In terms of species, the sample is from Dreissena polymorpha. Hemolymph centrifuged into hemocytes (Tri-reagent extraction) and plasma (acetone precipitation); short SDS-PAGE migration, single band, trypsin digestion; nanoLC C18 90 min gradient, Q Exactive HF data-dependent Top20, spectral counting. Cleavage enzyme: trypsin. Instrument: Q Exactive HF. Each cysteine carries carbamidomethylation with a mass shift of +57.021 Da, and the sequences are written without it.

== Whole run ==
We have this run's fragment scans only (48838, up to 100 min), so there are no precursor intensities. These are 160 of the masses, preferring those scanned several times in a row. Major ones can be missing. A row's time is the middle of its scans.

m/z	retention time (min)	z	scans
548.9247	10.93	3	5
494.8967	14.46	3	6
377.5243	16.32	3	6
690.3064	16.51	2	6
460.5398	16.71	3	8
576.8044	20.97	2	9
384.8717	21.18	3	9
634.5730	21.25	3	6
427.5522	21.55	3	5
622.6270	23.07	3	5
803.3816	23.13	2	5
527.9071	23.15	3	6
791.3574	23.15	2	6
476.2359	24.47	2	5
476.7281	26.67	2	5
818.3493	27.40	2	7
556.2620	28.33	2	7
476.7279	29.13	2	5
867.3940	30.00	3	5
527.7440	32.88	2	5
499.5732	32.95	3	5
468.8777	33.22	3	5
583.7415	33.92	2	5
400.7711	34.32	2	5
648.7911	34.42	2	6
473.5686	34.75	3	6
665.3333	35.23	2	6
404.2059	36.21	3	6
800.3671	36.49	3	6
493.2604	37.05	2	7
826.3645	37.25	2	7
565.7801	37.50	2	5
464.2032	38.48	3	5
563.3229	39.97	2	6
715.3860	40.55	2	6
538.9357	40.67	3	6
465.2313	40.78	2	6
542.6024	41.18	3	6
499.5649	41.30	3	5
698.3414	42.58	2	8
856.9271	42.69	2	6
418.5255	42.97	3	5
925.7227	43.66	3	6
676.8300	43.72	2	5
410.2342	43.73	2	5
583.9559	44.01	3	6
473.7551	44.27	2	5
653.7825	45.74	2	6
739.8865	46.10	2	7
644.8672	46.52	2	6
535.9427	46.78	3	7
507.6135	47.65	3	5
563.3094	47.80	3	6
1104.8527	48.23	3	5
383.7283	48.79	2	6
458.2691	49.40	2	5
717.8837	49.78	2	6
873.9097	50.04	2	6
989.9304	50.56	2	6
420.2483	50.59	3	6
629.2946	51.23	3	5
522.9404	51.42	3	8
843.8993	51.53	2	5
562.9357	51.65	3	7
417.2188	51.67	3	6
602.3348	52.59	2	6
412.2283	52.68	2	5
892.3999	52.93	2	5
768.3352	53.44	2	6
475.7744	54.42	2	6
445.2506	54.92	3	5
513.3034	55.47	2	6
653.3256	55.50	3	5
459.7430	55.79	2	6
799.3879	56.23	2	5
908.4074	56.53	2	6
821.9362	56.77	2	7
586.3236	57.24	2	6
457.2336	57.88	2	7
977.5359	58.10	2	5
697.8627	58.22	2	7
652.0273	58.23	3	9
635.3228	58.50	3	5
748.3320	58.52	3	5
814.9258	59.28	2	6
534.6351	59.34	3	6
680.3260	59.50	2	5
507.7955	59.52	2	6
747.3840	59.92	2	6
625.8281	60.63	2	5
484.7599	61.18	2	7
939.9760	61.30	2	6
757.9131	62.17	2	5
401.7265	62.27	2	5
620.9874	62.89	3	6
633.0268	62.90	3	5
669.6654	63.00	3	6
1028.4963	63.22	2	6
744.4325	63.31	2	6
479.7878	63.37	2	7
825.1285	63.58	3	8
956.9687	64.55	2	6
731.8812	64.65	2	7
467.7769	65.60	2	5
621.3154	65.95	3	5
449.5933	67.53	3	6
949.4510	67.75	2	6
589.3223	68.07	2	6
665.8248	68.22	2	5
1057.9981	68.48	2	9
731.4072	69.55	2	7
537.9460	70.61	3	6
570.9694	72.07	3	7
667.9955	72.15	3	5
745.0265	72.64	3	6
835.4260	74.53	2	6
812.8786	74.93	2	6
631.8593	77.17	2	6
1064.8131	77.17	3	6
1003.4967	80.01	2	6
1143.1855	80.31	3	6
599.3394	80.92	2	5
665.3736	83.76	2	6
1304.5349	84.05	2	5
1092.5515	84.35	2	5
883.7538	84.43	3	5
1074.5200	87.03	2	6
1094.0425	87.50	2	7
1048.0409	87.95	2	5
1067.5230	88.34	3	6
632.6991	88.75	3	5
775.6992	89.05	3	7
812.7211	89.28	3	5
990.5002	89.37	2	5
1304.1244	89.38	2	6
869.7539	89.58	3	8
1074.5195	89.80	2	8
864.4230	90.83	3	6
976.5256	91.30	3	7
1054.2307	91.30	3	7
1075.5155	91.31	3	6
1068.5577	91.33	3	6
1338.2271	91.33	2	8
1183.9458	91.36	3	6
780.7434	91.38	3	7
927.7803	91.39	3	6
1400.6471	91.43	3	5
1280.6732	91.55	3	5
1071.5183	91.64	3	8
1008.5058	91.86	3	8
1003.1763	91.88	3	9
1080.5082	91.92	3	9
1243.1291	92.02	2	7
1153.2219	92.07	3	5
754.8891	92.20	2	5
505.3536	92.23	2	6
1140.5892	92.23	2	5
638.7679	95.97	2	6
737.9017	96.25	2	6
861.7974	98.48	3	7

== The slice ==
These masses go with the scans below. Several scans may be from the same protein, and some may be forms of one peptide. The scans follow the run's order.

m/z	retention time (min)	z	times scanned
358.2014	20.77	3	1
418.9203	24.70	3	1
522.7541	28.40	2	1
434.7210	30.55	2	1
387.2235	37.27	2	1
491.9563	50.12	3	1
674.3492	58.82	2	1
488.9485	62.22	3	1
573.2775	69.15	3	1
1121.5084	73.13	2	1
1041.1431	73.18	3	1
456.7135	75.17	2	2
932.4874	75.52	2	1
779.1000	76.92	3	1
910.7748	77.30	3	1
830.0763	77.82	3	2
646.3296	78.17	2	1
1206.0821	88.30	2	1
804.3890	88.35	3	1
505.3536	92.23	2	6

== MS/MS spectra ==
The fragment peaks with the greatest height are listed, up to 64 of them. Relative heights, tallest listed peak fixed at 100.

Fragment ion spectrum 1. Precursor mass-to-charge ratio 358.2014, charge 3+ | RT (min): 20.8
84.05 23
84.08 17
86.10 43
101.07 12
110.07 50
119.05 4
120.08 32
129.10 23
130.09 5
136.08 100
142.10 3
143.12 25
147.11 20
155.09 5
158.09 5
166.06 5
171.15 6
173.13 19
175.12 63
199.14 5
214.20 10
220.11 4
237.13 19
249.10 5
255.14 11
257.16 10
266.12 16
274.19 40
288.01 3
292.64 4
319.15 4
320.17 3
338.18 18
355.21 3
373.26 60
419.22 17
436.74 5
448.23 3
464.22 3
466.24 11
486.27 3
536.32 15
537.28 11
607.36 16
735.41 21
Top hit: TVHQAYVVR (very high, 99%)
Marked peaks:
Q-NH3 immonium: 84.05
Q immonium: 101.07
H immonium: 110.07
Y immonium: 136.08
y1-NH3: 158.09
internal VV-CO: 171.15
a2: 173.13
y1: 175.12
internal VV: 199.14
internal VH: 237.13
y2-NH3: 257.16
internal HQ: 266.12
y2: 274.19
b3-H2O: 320.17
b3: 338.18
y3: 373.26
y7^2: 436.74
b4-H2O: 448.23
b4: 466.24
y8^2: 486.27
y4: 536.32
b5: 537.28
y5: 607.36
y6: 735.41

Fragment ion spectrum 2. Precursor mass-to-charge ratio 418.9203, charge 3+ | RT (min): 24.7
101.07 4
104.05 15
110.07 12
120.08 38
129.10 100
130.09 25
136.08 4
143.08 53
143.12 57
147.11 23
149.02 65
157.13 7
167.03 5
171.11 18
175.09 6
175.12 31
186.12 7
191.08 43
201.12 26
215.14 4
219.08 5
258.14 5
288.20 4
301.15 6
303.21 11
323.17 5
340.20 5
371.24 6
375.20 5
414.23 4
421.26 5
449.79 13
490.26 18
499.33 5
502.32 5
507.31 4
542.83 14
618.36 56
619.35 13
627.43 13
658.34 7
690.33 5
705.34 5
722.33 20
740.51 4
Top hit: GLADGTIKKPVR (high, 90%)
Marked peaks:
a2: 143.12
b2: 171.11
y1: 175.12
y3^2: 186.12
y3: 371.24
y8^2: 449.79
y4: 499.33
y9^2: 507.31
y10^2: 542.83
y5: 627.43
y6: 740.51

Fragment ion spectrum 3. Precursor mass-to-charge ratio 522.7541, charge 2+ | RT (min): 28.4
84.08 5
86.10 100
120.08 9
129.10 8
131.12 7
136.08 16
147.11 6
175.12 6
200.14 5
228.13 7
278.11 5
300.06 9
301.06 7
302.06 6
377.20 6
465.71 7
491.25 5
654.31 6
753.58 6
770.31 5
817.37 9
Top hit: INYYNTEK (very high, 99%)
Marked peaks:
K-NH3 immonium: 84.08
L/I immonium: 86.10
y1-H2O: 129.10
Y immonium: 136.08
y1: 147.11
a2: 200.14
b2: 228.13
internal NY: 278.11
y3: 377.20
y4: 491.25
y5: 654.31
y6: 817.37

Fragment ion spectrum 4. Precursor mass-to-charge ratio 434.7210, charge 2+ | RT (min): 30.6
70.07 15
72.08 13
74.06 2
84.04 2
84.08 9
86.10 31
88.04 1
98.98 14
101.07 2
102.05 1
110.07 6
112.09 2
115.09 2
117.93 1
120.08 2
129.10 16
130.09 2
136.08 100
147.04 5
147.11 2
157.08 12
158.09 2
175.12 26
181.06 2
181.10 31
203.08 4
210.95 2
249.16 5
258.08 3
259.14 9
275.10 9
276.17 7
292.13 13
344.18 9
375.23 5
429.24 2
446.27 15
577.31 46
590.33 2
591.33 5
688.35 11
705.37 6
Top hit: YQMAVTR (very high, 99%)
Marked peaks:
V immonium: 72.08
T immonium: 74.06
Q-NH3 immonium: 84.04
Q immonium: 101.07
R-NH3 immonium: 112.09
Y immonium: 136.08
y1-NH3: 158.09
y1: 175.12
internal MA: 203.08
y2-NH3: 259.14
b2-NH3: 275.10
y2: 276.17
b2: 292.13
y6-H2O^2: 344.18
y3: 375.23
y4-NH3: 429.24
y4: 446.27
y5: 577.31
y6-NH3: 688.35
y6: 705.37

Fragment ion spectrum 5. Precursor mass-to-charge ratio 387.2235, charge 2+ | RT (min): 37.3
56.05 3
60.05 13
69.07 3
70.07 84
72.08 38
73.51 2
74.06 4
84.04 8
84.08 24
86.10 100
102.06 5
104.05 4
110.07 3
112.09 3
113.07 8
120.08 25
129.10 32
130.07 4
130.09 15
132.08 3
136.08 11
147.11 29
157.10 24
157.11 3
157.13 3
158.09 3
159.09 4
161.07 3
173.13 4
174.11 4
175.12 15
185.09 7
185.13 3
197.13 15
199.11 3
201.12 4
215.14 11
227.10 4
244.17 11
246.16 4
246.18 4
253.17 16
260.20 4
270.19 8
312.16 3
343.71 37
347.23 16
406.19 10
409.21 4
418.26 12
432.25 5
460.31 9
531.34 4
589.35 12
Top hit: SPELSLK (very high, 99%)
Marked peaks:
a1: 60.05
P immonium: 70.07
E-H2O immonium: 84.04
K-NH3 immonium: 84.08
L/I immonium: 86.10
E immonium: 102.06
y1-H2O: 129.10
y1-NH3: 130.09
y1: 147.11
a2: 157.10
internal LS-CO: 173.13
b2: 185.09
internal PE-CO: 199.11
internal LS: 201.12
internal PE: 227.10
y2: 260.20
y6^2: 343.71
y3: 347.23
b4-H2O: 409.21
y4: 460.31
y5: 589.35

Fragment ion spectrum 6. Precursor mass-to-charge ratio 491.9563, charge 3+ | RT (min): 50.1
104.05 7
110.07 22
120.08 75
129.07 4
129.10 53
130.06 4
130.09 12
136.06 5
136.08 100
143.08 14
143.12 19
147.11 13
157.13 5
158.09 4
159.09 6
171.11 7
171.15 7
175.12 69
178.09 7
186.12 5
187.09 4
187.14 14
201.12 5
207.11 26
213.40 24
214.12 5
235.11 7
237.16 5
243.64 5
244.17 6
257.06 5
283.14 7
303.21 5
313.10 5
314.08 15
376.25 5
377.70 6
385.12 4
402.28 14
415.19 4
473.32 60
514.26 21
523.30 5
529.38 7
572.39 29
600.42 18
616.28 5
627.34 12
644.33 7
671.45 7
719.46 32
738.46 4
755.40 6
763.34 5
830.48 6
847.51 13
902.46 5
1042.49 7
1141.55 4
Top hit: DGKNVLQFVAVKR (very high, 99%)
Marked peaks:
F immonium: 120.08
internal VA-CO: 143.12
y1-NH3: 158.09
internal VA: 171.11
y1: 175.12
internal GK: 186.12
internal NV: 214.12
y4^2: 237.16
b3-H2O: 283.14
y2: 303.21
y3: 402.28
b4: 415.19
y4: 473.32
b5: 514.26
y5: 572.39
b6: 627.34
y6: 719.46
b7: 755.40
y7-NH3: 830.48
y7: 847.51
b8: 902.46

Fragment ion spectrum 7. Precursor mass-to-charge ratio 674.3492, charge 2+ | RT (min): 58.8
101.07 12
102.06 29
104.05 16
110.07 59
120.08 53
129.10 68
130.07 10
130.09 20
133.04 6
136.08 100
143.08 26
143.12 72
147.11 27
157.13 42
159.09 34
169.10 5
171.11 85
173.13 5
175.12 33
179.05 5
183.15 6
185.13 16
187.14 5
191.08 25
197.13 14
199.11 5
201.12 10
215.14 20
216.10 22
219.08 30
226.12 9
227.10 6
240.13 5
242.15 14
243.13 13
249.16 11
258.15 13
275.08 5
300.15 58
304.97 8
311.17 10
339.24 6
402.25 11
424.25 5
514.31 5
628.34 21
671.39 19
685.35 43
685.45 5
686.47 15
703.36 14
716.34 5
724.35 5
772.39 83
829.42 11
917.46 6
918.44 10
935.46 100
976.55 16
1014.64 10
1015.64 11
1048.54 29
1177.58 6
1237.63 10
Top hit: GLEIYSGPENIR (very high, 99%)
Marked peaks:
E immonium: 102.06
Y immonium: 136.08
a2: 143.12
b2: 171.11
y1: 175.12
internal PE-CO: 199.11
internal LE-CO: 215.14
internal PE: 227.10
internal LE: 243.13
b3: 300.15
y3: 402.25
y5: 628.34
y7: 772.39
y8-NH3: 918.44
y8: 935.46
y9: 1048.54
y10: 1177.58

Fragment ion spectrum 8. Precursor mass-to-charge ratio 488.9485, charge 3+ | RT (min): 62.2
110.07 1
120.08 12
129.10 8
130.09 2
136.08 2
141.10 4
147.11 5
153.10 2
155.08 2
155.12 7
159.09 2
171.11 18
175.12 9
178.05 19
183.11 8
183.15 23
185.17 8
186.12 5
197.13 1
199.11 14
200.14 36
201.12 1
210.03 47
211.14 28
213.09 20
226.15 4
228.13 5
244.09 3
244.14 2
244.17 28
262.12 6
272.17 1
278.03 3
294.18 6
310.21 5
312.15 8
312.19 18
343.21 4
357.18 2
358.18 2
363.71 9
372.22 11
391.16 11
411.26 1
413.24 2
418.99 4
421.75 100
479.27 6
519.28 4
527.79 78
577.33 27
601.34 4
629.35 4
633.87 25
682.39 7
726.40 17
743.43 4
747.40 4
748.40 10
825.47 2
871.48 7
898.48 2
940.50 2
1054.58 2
Top hit: TPLVPDVPFRAPR (very high, 99%)
Marked peaks:
F immonium: 120.08
a2: 171.11
y1: 175.12
internal PL-CO: 183.15
internal VP: 197.13
b2: 199.11
internal PL: 211.14
internal PD: 213.09
y2: 272.17
b3-H2O: 294.18
internal PLV: 310.21
internal VPD: 312.15
b3: 312.19
y3: 343.21
y6-NH3^2: 363.71
y6^2: 372.22
b4: 411.26
y7-NH3^2: 413.24
y7^2: 421.75
y8^2: 479.27
y9-NH3^2: 519.28
y9^2: 527.79
y10^2: 577.33
y5-NH3: 629.35
y11^2: 633.87
y12^2: 682.39
y6-NH3: 726.40
y6: 743.43
y7-NH3: 825.47
y8-NH3: 940.50
y9: 1054.58

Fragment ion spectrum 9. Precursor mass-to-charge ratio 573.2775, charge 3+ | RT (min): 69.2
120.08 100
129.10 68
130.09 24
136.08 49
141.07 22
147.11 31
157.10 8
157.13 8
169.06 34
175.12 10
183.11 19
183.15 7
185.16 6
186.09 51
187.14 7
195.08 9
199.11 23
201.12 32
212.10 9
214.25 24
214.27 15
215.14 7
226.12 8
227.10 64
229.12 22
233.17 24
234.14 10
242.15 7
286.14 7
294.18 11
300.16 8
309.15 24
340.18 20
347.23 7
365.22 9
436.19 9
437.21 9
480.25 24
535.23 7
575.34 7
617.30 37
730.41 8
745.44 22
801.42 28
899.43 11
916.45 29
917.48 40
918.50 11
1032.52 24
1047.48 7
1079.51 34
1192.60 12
Top hit: ANNPELYDAIHDAFK (very high, 99%)
Marked peaks:
F immonium: 120.08
y1-H2O: 129.10
y1-NH3: 130.09
Y immonium: 136.08
y1: 147.11
b2-NH3: 169.06
y3^2: 183.11
b2: 186.09
internal PE-CO: 199.11
internal NP: 212.10
internal PE: 227.10
y2: 294.18
internal DAI: 300.16
y5^2: 309.15
internal PEL: 340.18
y3: 365.22
internal DAIH: 437.21
y4: 480.25
y5: 617.30
y7: 801.42
y8-NH3: 899.43
y8: 916.45
y9: 1079.51
y10: 1192.60

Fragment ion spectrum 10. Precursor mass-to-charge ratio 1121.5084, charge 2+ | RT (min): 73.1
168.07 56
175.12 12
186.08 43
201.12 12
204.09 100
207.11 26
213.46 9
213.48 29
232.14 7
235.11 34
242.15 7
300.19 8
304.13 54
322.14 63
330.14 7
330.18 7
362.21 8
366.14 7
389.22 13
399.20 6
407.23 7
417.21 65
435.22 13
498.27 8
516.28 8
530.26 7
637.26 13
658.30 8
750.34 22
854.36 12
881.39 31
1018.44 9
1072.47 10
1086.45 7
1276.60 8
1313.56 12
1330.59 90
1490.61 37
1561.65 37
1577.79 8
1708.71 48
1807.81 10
Top hit: SFSLVFACPNTHMLCDNTK (very high, 99%)
Marked peaks:
internal SL: 201.12
a2: 207.11
b2: 235.11
internal SLV: 300.19
b3-H2O: 304.13
b3: 322.14
y3: 362.21
a4: 407.23
b4-H2O: 417.21
b4: 435.22
b5-H2O: 516.28
y5: 637.26
y6: 750.34
y7: 881.39
y8: 1018.44
y11-NH3: 1313.56
y11: 1330.59
y12: 1490.61
y13: 1561.65
y14: 1708.71
y15: 1807.81

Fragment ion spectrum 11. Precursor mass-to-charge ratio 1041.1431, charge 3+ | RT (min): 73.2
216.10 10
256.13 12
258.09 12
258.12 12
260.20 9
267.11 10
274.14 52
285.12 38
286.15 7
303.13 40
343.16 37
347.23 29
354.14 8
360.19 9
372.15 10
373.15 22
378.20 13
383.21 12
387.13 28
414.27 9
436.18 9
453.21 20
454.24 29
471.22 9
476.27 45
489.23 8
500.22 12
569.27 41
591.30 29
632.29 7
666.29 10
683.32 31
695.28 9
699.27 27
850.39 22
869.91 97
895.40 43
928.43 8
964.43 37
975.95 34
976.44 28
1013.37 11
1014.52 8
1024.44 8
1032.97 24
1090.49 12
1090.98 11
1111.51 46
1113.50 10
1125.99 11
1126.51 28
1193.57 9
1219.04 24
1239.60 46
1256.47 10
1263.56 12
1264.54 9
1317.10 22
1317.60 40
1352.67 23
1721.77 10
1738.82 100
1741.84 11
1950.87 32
Top hit: SVSSQPVWADNPDPCEIKFNCVDESLK (very high, 99%)
Marked peaks:
internal SQ: 216.10
b3-H2O: 256.13
internal PC: 258.09
internal WA: 258.12
y2: 260.20
b3: 274.14
internal SSQ-H2O: 285.12
internal VW: 286.15
internal SSQ: 303.13
b4-H2O: 343.16
y3: 347.23
internal WAD: 373.15
internal PVW: 383.21
internal PCE: 387.13
internal PVWA: 454.24
b5-H2O: 471.22
y4: 476.27
b5: 489.23
internal PCEI: 500.22
internal PVWAD: 569.27
y5: 591.30
internal PVWADN: 683.32
y7: 850.39
y14^2: 869.91
y8: 964.43
y16^2: 975.95
y17^2: 1032.97
y18^2: 1090.49
y9: 1111.51
y19^2: 1125.99
y20^2: 1219.04
y10: 1239.60
y22^2: 1317.10
y22^2 M+1: 1317.60
y11: 1352.67
y14-NH3: 1721.77
y14: 1738.82
y16: 1950.87

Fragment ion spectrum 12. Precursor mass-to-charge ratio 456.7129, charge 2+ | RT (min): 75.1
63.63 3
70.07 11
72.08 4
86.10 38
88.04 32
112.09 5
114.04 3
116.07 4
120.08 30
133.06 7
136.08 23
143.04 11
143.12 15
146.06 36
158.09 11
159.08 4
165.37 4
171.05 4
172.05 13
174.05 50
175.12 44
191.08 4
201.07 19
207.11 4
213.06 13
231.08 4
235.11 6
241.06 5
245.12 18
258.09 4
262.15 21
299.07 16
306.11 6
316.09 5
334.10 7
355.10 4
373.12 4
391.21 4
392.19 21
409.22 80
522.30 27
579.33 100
Top hit: not identified

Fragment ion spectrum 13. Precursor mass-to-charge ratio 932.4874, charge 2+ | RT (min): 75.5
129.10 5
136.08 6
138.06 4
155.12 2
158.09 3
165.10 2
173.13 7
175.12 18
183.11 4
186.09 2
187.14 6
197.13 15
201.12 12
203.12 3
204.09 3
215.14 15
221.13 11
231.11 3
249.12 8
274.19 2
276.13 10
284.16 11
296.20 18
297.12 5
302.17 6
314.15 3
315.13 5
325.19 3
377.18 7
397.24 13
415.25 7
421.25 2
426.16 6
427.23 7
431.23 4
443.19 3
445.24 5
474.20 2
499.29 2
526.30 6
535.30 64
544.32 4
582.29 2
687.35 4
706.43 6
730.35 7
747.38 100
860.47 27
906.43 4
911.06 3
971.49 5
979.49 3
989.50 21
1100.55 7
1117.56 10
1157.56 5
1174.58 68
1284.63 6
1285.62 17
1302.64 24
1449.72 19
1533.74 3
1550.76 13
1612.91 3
Top hit: LTVTFQGQEIPDGGFVR (very high, 99%)
Marked peaks:
y1-NH3: 158.09
internal TV-CO: 173.13
y1: 175.12
internal TV-H2O: 183.11
internal QG: 186.09
a2: 187.14
b2-H2O: 197.13
internal TV: 201.12
b2: 215.14
internal TF-CO: 221.13
internal TF-H2O: 231.11
internal TF: 249.12
y2: 274.19
internal FQ: 276.13
internal TVT-H2O: 284.16
b3-H2O: 296.20
internal GQE-H2O: 297.12
internal TVT: 302.17
internal QGQ: 314.15
internal GQE: 315.13
internal TFQ: 377.18
b4-H2O: 397.24
b4: 415.25
y3: 421.25
internal QGQE: 443.19
internal PDGGF: 474.20
y5: 535.30
b5-H2O: 544.32
y7-NH3: 730.35
y7: 747.38
y8: 860.47
y9-H2O: 971.49
y9: 989.50
y10: 1117.56
y11-NH3: 1157.56
y11: 1174.58
y12-H2O: 1284.63
y12-NH3: 1285.62
y12: 1302.64
y13: 1449.72
y14-NH3: 1533.74
y14: 1550.76

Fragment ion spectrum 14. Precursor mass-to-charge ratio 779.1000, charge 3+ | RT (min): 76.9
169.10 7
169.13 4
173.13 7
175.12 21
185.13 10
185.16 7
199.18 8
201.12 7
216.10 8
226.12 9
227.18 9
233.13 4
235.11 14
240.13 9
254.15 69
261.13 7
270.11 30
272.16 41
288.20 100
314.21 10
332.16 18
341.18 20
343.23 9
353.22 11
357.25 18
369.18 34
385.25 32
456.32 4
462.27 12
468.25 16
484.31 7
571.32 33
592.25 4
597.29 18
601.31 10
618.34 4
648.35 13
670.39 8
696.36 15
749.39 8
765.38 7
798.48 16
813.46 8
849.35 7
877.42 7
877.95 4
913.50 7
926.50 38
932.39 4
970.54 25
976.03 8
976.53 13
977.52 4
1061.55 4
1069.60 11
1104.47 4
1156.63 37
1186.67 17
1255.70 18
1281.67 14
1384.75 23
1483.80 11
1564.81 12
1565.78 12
Top hit: ASLLVPGDVVEVSVGDKVPADIR (very high, 99%)
Marked peaks:
internal PA: 169.10
internal SL-CO: 173.13
y1: 175.12
internal LL-CO: 199.18
internal SL: 201.12
internal LL: 227.18
b3-H2O: 254.15
internal PGD: 270.11
b3: 272.16
y2: 288.20
internal SLL: 314.21
a4: 357.25
internal VPGD: 369.18
b4: 385.25
a5: 456.32
internal PGDVV: 468.25
b5: 484.31
y5: 571.32
internal PGDVVE: 597.29
y6: 670.39
y7: 798.48
y18^2: 926.50
y9: 970.54
y19^2: 976.03
y19^2 M+1: 976.53
y10: 1069.60
y11: 1156.63
y12: 1255.70
y13: 1384.75

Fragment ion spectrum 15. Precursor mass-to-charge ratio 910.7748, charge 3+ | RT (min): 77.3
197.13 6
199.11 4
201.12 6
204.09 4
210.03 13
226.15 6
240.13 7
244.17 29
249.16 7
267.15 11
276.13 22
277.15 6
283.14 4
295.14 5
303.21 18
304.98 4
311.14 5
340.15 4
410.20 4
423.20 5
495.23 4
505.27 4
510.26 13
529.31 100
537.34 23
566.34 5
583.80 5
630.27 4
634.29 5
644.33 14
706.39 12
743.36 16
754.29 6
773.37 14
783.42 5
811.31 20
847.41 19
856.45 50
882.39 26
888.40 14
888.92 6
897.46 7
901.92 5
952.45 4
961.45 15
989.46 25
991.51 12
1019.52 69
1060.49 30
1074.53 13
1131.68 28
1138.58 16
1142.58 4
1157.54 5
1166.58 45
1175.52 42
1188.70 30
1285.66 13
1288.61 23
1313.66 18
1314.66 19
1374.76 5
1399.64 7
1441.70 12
Top hit: NTREELLYFFQLDATDEDPQ(+0.98)KR selected as M+1 (low, 60%)
Marked peaks:
internal LY-CO: 249.16
internal FF-CO: 267.15
internal FQ: 276.13
internal LY: 277.15
internal YF-CO: 283.14
internal FF: 295.14
y2: 303.21
internal YF: 311.14
internal FFQ: 423.20
y8^2: 495.23
b8^2: 510.26
y4: 529.31
b9^2: 583.80
y5: 644.33
b6: 743.36
y6: 773.37
b7: 856.45
y7: 888.40
y8: 989.46
b8: 1019.52
y9: 1060.49
a9: 1138.58
b9: 1166.58
y10: 1175.52
a10: 1285.66
y11: 1288.61
b10: 1313.66
b10 M+1: 1314.66
y12-NH3: 1399.64
b11: 1441.70

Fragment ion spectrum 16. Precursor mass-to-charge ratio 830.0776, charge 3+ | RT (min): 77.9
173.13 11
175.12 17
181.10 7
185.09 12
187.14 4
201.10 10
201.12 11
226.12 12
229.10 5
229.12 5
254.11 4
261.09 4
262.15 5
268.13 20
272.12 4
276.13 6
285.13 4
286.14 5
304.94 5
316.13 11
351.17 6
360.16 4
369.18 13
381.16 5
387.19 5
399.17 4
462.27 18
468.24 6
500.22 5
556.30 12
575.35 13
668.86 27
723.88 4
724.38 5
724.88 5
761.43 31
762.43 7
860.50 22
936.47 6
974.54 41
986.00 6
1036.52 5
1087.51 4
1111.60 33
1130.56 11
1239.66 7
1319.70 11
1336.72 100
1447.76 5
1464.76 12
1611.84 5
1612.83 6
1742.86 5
Top hit: MPSTTVEMFQPQHNVWLSLSR (very high, 99%)
Marked peaks:
internal TV-CO: 173.13
y1: 175.12
internal PS: 185.09
a2: 201.10
internal TV: 201.12
internal QP: 226.12
b2: 229.10
internal VE: 229.12
internal EM: 261.09
y2: 262.15
internal PST-H2O: 268.13
internal FQ: 276.13
internal PST: 286.14
b3: 316.13
internal VEM: 360.16
internal PSTT: 387.19
b4-H2O: 399.17
y4: 462.27
b5-H2O: 500.22
y9^2: 556.30
y5: 575.35
y11^2: 668.86
y12-H2O^2: 723.88
y12-NH3^2: 724.38
y6: 761.43
y7: 860.50
y15^2: 936.47
y8: 974.54
y16^2: 986.00
y17^2: 1036.52
y9: 1111.60
y19^2: 1130.56
y10: 1239.66
y11-NH3: 1319.70
y11: 1336.72
y12-NH3: 1447.76
y12: 1464.76
y13: 1611.84
y13 M+1: 1612.83
y14: 1742.86

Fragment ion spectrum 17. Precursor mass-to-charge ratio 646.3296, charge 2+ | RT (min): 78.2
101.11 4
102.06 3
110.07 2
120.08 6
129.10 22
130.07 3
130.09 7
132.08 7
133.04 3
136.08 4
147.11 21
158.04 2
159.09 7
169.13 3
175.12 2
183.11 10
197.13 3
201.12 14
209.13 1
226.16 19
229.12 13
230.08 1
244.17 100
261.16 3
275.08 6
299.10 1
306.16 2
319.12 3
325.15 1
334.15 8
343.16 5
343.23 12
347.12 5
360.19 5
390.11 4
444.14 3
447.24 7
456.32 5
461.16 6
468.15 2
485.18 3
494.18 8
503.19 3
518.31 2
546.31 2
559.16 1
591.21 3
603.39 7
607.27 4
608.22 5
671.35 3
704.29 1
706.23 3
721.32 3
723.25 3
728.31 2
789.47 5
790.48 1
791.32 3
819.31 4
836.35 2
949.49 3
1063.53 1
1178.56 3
Top hit: LDNCWFLVPK (very high, 99%)
Marked peaks:
K immonium: 101.11
F immonium: 120.08
y1-H2O: 129.10
y1-NH3: 130.09
C(cam) immonium: 133.04
y1: 147.11
W immonium: 159.09
internal VP-CO: 169.13
internal VP: 197.13
a2: 201.12
y2-H2O: 226.16
b2: 229.12
internal DN: 230.08
y2: 244.17
internal FL: 261.16
internal NC: 275.08
internal WF-CO: 306.16
internal CW-CO: 319.12
b3-H2O: 325.15
internal WF: 334.15
b3: 343.16
y3: 343.23
internal CW: 347.12
internal DNC: 390.11
internal WFL: 447.24
y4: 456.32
internal NCW: 461.16
b4-H2O: 485.18
internal CWF: 494.18
b4: 503.19
internal WFLV: 546.31
y5: 603.39
internal CWFL: 607.27
internal NCWF: 608.22
y6: 789.47
b6-NH3: 819.31
b6: 836.35
y7: 949.49
y8: 1063.53
y9: 1178.56

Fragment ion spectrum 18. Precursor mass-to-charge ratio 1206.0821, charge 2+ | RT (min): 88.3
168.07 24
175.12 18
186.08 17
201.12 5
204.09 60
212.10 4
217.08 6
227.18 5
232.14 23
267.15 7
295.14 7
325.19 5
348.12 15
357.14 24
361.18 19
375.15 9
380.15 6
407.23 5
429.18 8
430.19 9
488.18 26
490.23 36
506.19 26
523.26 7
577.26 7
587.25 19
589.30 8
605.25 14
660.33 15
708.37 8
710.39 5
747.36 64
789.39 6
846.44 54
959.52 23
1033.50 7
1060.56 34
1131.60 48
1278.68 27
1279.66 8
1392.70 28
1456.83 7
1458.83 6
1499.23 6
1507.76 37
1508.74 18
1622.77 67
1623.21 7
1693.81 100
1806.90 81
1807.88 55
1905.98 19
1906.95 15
Top hit: SASEMVLADDNFATIVSAVEEGR (high, 90%)
Marked peaks:
y1: 175.12
internal SE: 217.08
y2: 232.14
internal SEM: 348.12
b4-H2O: 357.14
y3: 361.18
b4: 375.15
b5-H2O: 488.18
y4: 490.23
b5: 506.19
a6: 577.26
b6-H2O: 587.25
y5: 589.30
b6: 605.25
y6: 660.33
y7: 747.36
b8: 789.39
y8: 846.44
y9: 959.52
y10: 1060.56
y11: 1131.60
y12: 1278.68
y13: 1392.70
y14: 1507.76
y15: 1622.77
y16: 1693.81
y17: 1806.90
y18: 1905.98

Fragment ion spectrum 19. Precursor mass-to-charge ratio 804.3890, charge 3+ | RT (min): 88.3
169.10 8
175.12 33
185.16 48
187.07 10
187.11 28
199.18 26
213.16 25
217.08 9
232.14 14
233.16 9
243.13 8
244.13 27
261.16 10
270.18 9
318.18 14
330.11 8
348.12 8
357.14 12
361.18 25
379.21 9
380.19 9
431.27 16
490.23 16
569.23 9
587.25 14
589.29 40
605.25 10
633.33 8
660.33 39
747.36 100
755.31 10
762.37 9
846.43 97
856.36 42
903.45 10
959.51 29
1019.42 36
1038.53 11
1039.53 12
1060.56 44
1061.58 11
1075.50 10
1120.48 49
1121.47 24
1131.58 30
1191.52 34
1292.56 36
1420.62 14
The same neutral mass as scan 18, at another charge and at about the same time. Recurring here: that scan's y4, y5, y6, y7, y8, y9, y10 and y11.
Top hit: SASEMVLADDNFATIVSAVEEGR (very high, 99%)
Marked peaks:
internal VS-H2O: 169.10
y1: 175.12
internal VL-CO: 185.16
internal AD: 187.07
internal VS: 187.11
internal VL: 213.16
internal SE: 217.08
y2: 232.14
internal SEM-H2O: 330.11
internal SEM: 348.12
b4-H2O: 357.14
y3: 361.18
y4: 490.23
b6-H2O: 587.25
y5: 589.29
b6: 605.25
y6: 660.33
y7: 747.36
y8: 846.43
y9: 959.51
b10: 1019.42
y10: 1060.56
y11: 1131.58

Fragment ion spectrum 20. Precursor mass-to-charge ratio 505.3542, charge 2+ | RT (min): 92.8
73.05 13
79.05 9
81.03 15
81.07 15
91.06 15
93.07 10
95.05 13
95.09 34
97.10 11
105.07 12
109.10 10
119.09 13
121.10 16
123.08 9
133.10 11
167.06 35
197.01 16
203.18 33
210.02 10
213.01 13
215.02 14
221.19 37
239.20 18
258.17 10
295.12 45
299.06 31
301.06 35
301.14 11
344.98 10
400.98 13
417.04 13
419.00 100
Top hit: no confident match

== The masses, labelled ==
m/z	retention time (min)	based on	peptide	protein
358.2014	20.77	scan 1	TVHQAYVVR	Amine oxidase (A0A9D4QP63)
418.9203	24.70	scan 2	GLADGTIKKPVR	Trifunctional enzyme subunit alpha, mitochondrial (A0A9D3Y5B5)
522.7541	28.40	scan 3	INYYNTEK	P-type Ca(2+) transporter (A0A9D4N6R8)
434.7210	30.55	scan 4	YQMAVTR	Amine oxidase (A0A9D4QP63)
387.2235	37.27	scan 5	SPELSLK	Amine oxidase (A0A9D4QP63)
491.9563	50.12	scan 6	DGKNVLQFVAVKR	Nudix hydrolase domain-containing protein (A0A9D4MZ36)
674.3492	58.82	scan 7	GLEIYSGPENIR	Uncharacterized protein (A0A9D4HGV9)
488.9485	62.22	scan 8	TPLVPDVPFRAPR	Amine oxidase (A0A9D4QP63)
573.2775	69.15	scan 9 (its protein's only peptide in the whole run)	ANNPELYDAIHDAFK	TROVE domain-containing protein (A0A9D4FIS4) (rests on one peptide)
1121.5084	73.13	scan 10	SFSLVFACPNTHMLCDNTK	Uncharacterized protein (A0A9D4HGV9)
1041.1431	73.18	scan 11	SVSSQPVWADNPDPCEIKFNCVDESLK	Nudix hydrolase domain-containing protein (A0A9D4MZ36)
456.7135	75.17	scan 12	unlabelled	-
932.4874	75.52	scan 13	LTVTFQGQEIPDGGFVR	Uncharacterized protein (A0A9D4HGV9)
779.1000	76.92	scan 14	ASLLVPGDVVEVSVGDKVPADIR	P-type Ca(2+) transporter (A0A9D4N6R8)
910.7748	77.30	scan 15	NTREELLYFFQLDATDEDPQ(+0.98)KR selected as M+1 (uncertain)	a variant or close relative of Uncharacterized protein (A0A9D4HGV9), if the peptide is right
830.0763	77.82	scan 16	MPSTTVEMFQPQHNVWLSLSR	Uncharacterized protein (A0A9D4H414)
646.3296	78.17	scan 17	LDNCWFLVPK	Uncharacterized protein (A0A9D4HGV9)
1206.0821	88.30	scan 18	SASEMVLADDNFATIVSAVEEGR	P-type Ca(2+) transporter (A0A9D4N6R8)
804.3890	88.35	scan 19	SASEMVLADDNFATIVSAVEEGR	P-type Ca(2+) transporter (A0A9D4N6R8)
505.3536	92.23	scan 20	unlabelled	-

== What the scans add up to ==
- Scans 1, 4, 5 and 8: 4 peptides of Amine oxidase (DPMN_110670, A0A9D4QP63). These scans cover residues 92-98, 359-371, 617-625 and 690-696 of its 831 residues.
- Scans 3, 14, 18 and 19: 3 peptides of P-type Ca(2+) transporter (DPMN_011761, A0A9D4N6R8). These scans cover residues 69-91, 356-363 and 633-655 of its 903 residues.
- Scans 6 and 11: 2 peptides of Nudix hydrolase domain-containing protein (DPMN_008342, A0A9D4MZ36). These scans cover residues 46-72 and 137-149 of its 283 residues.
- Scans 7, 10, 13 and 17: 4 peptides of Uncharacterized protein (DPMN_059662, A0A9D4HGV9). These scans cover residues 730-739, 776-787, 889-905 and 987-1005 of its 1389 residues. Scan 15 may belong here too.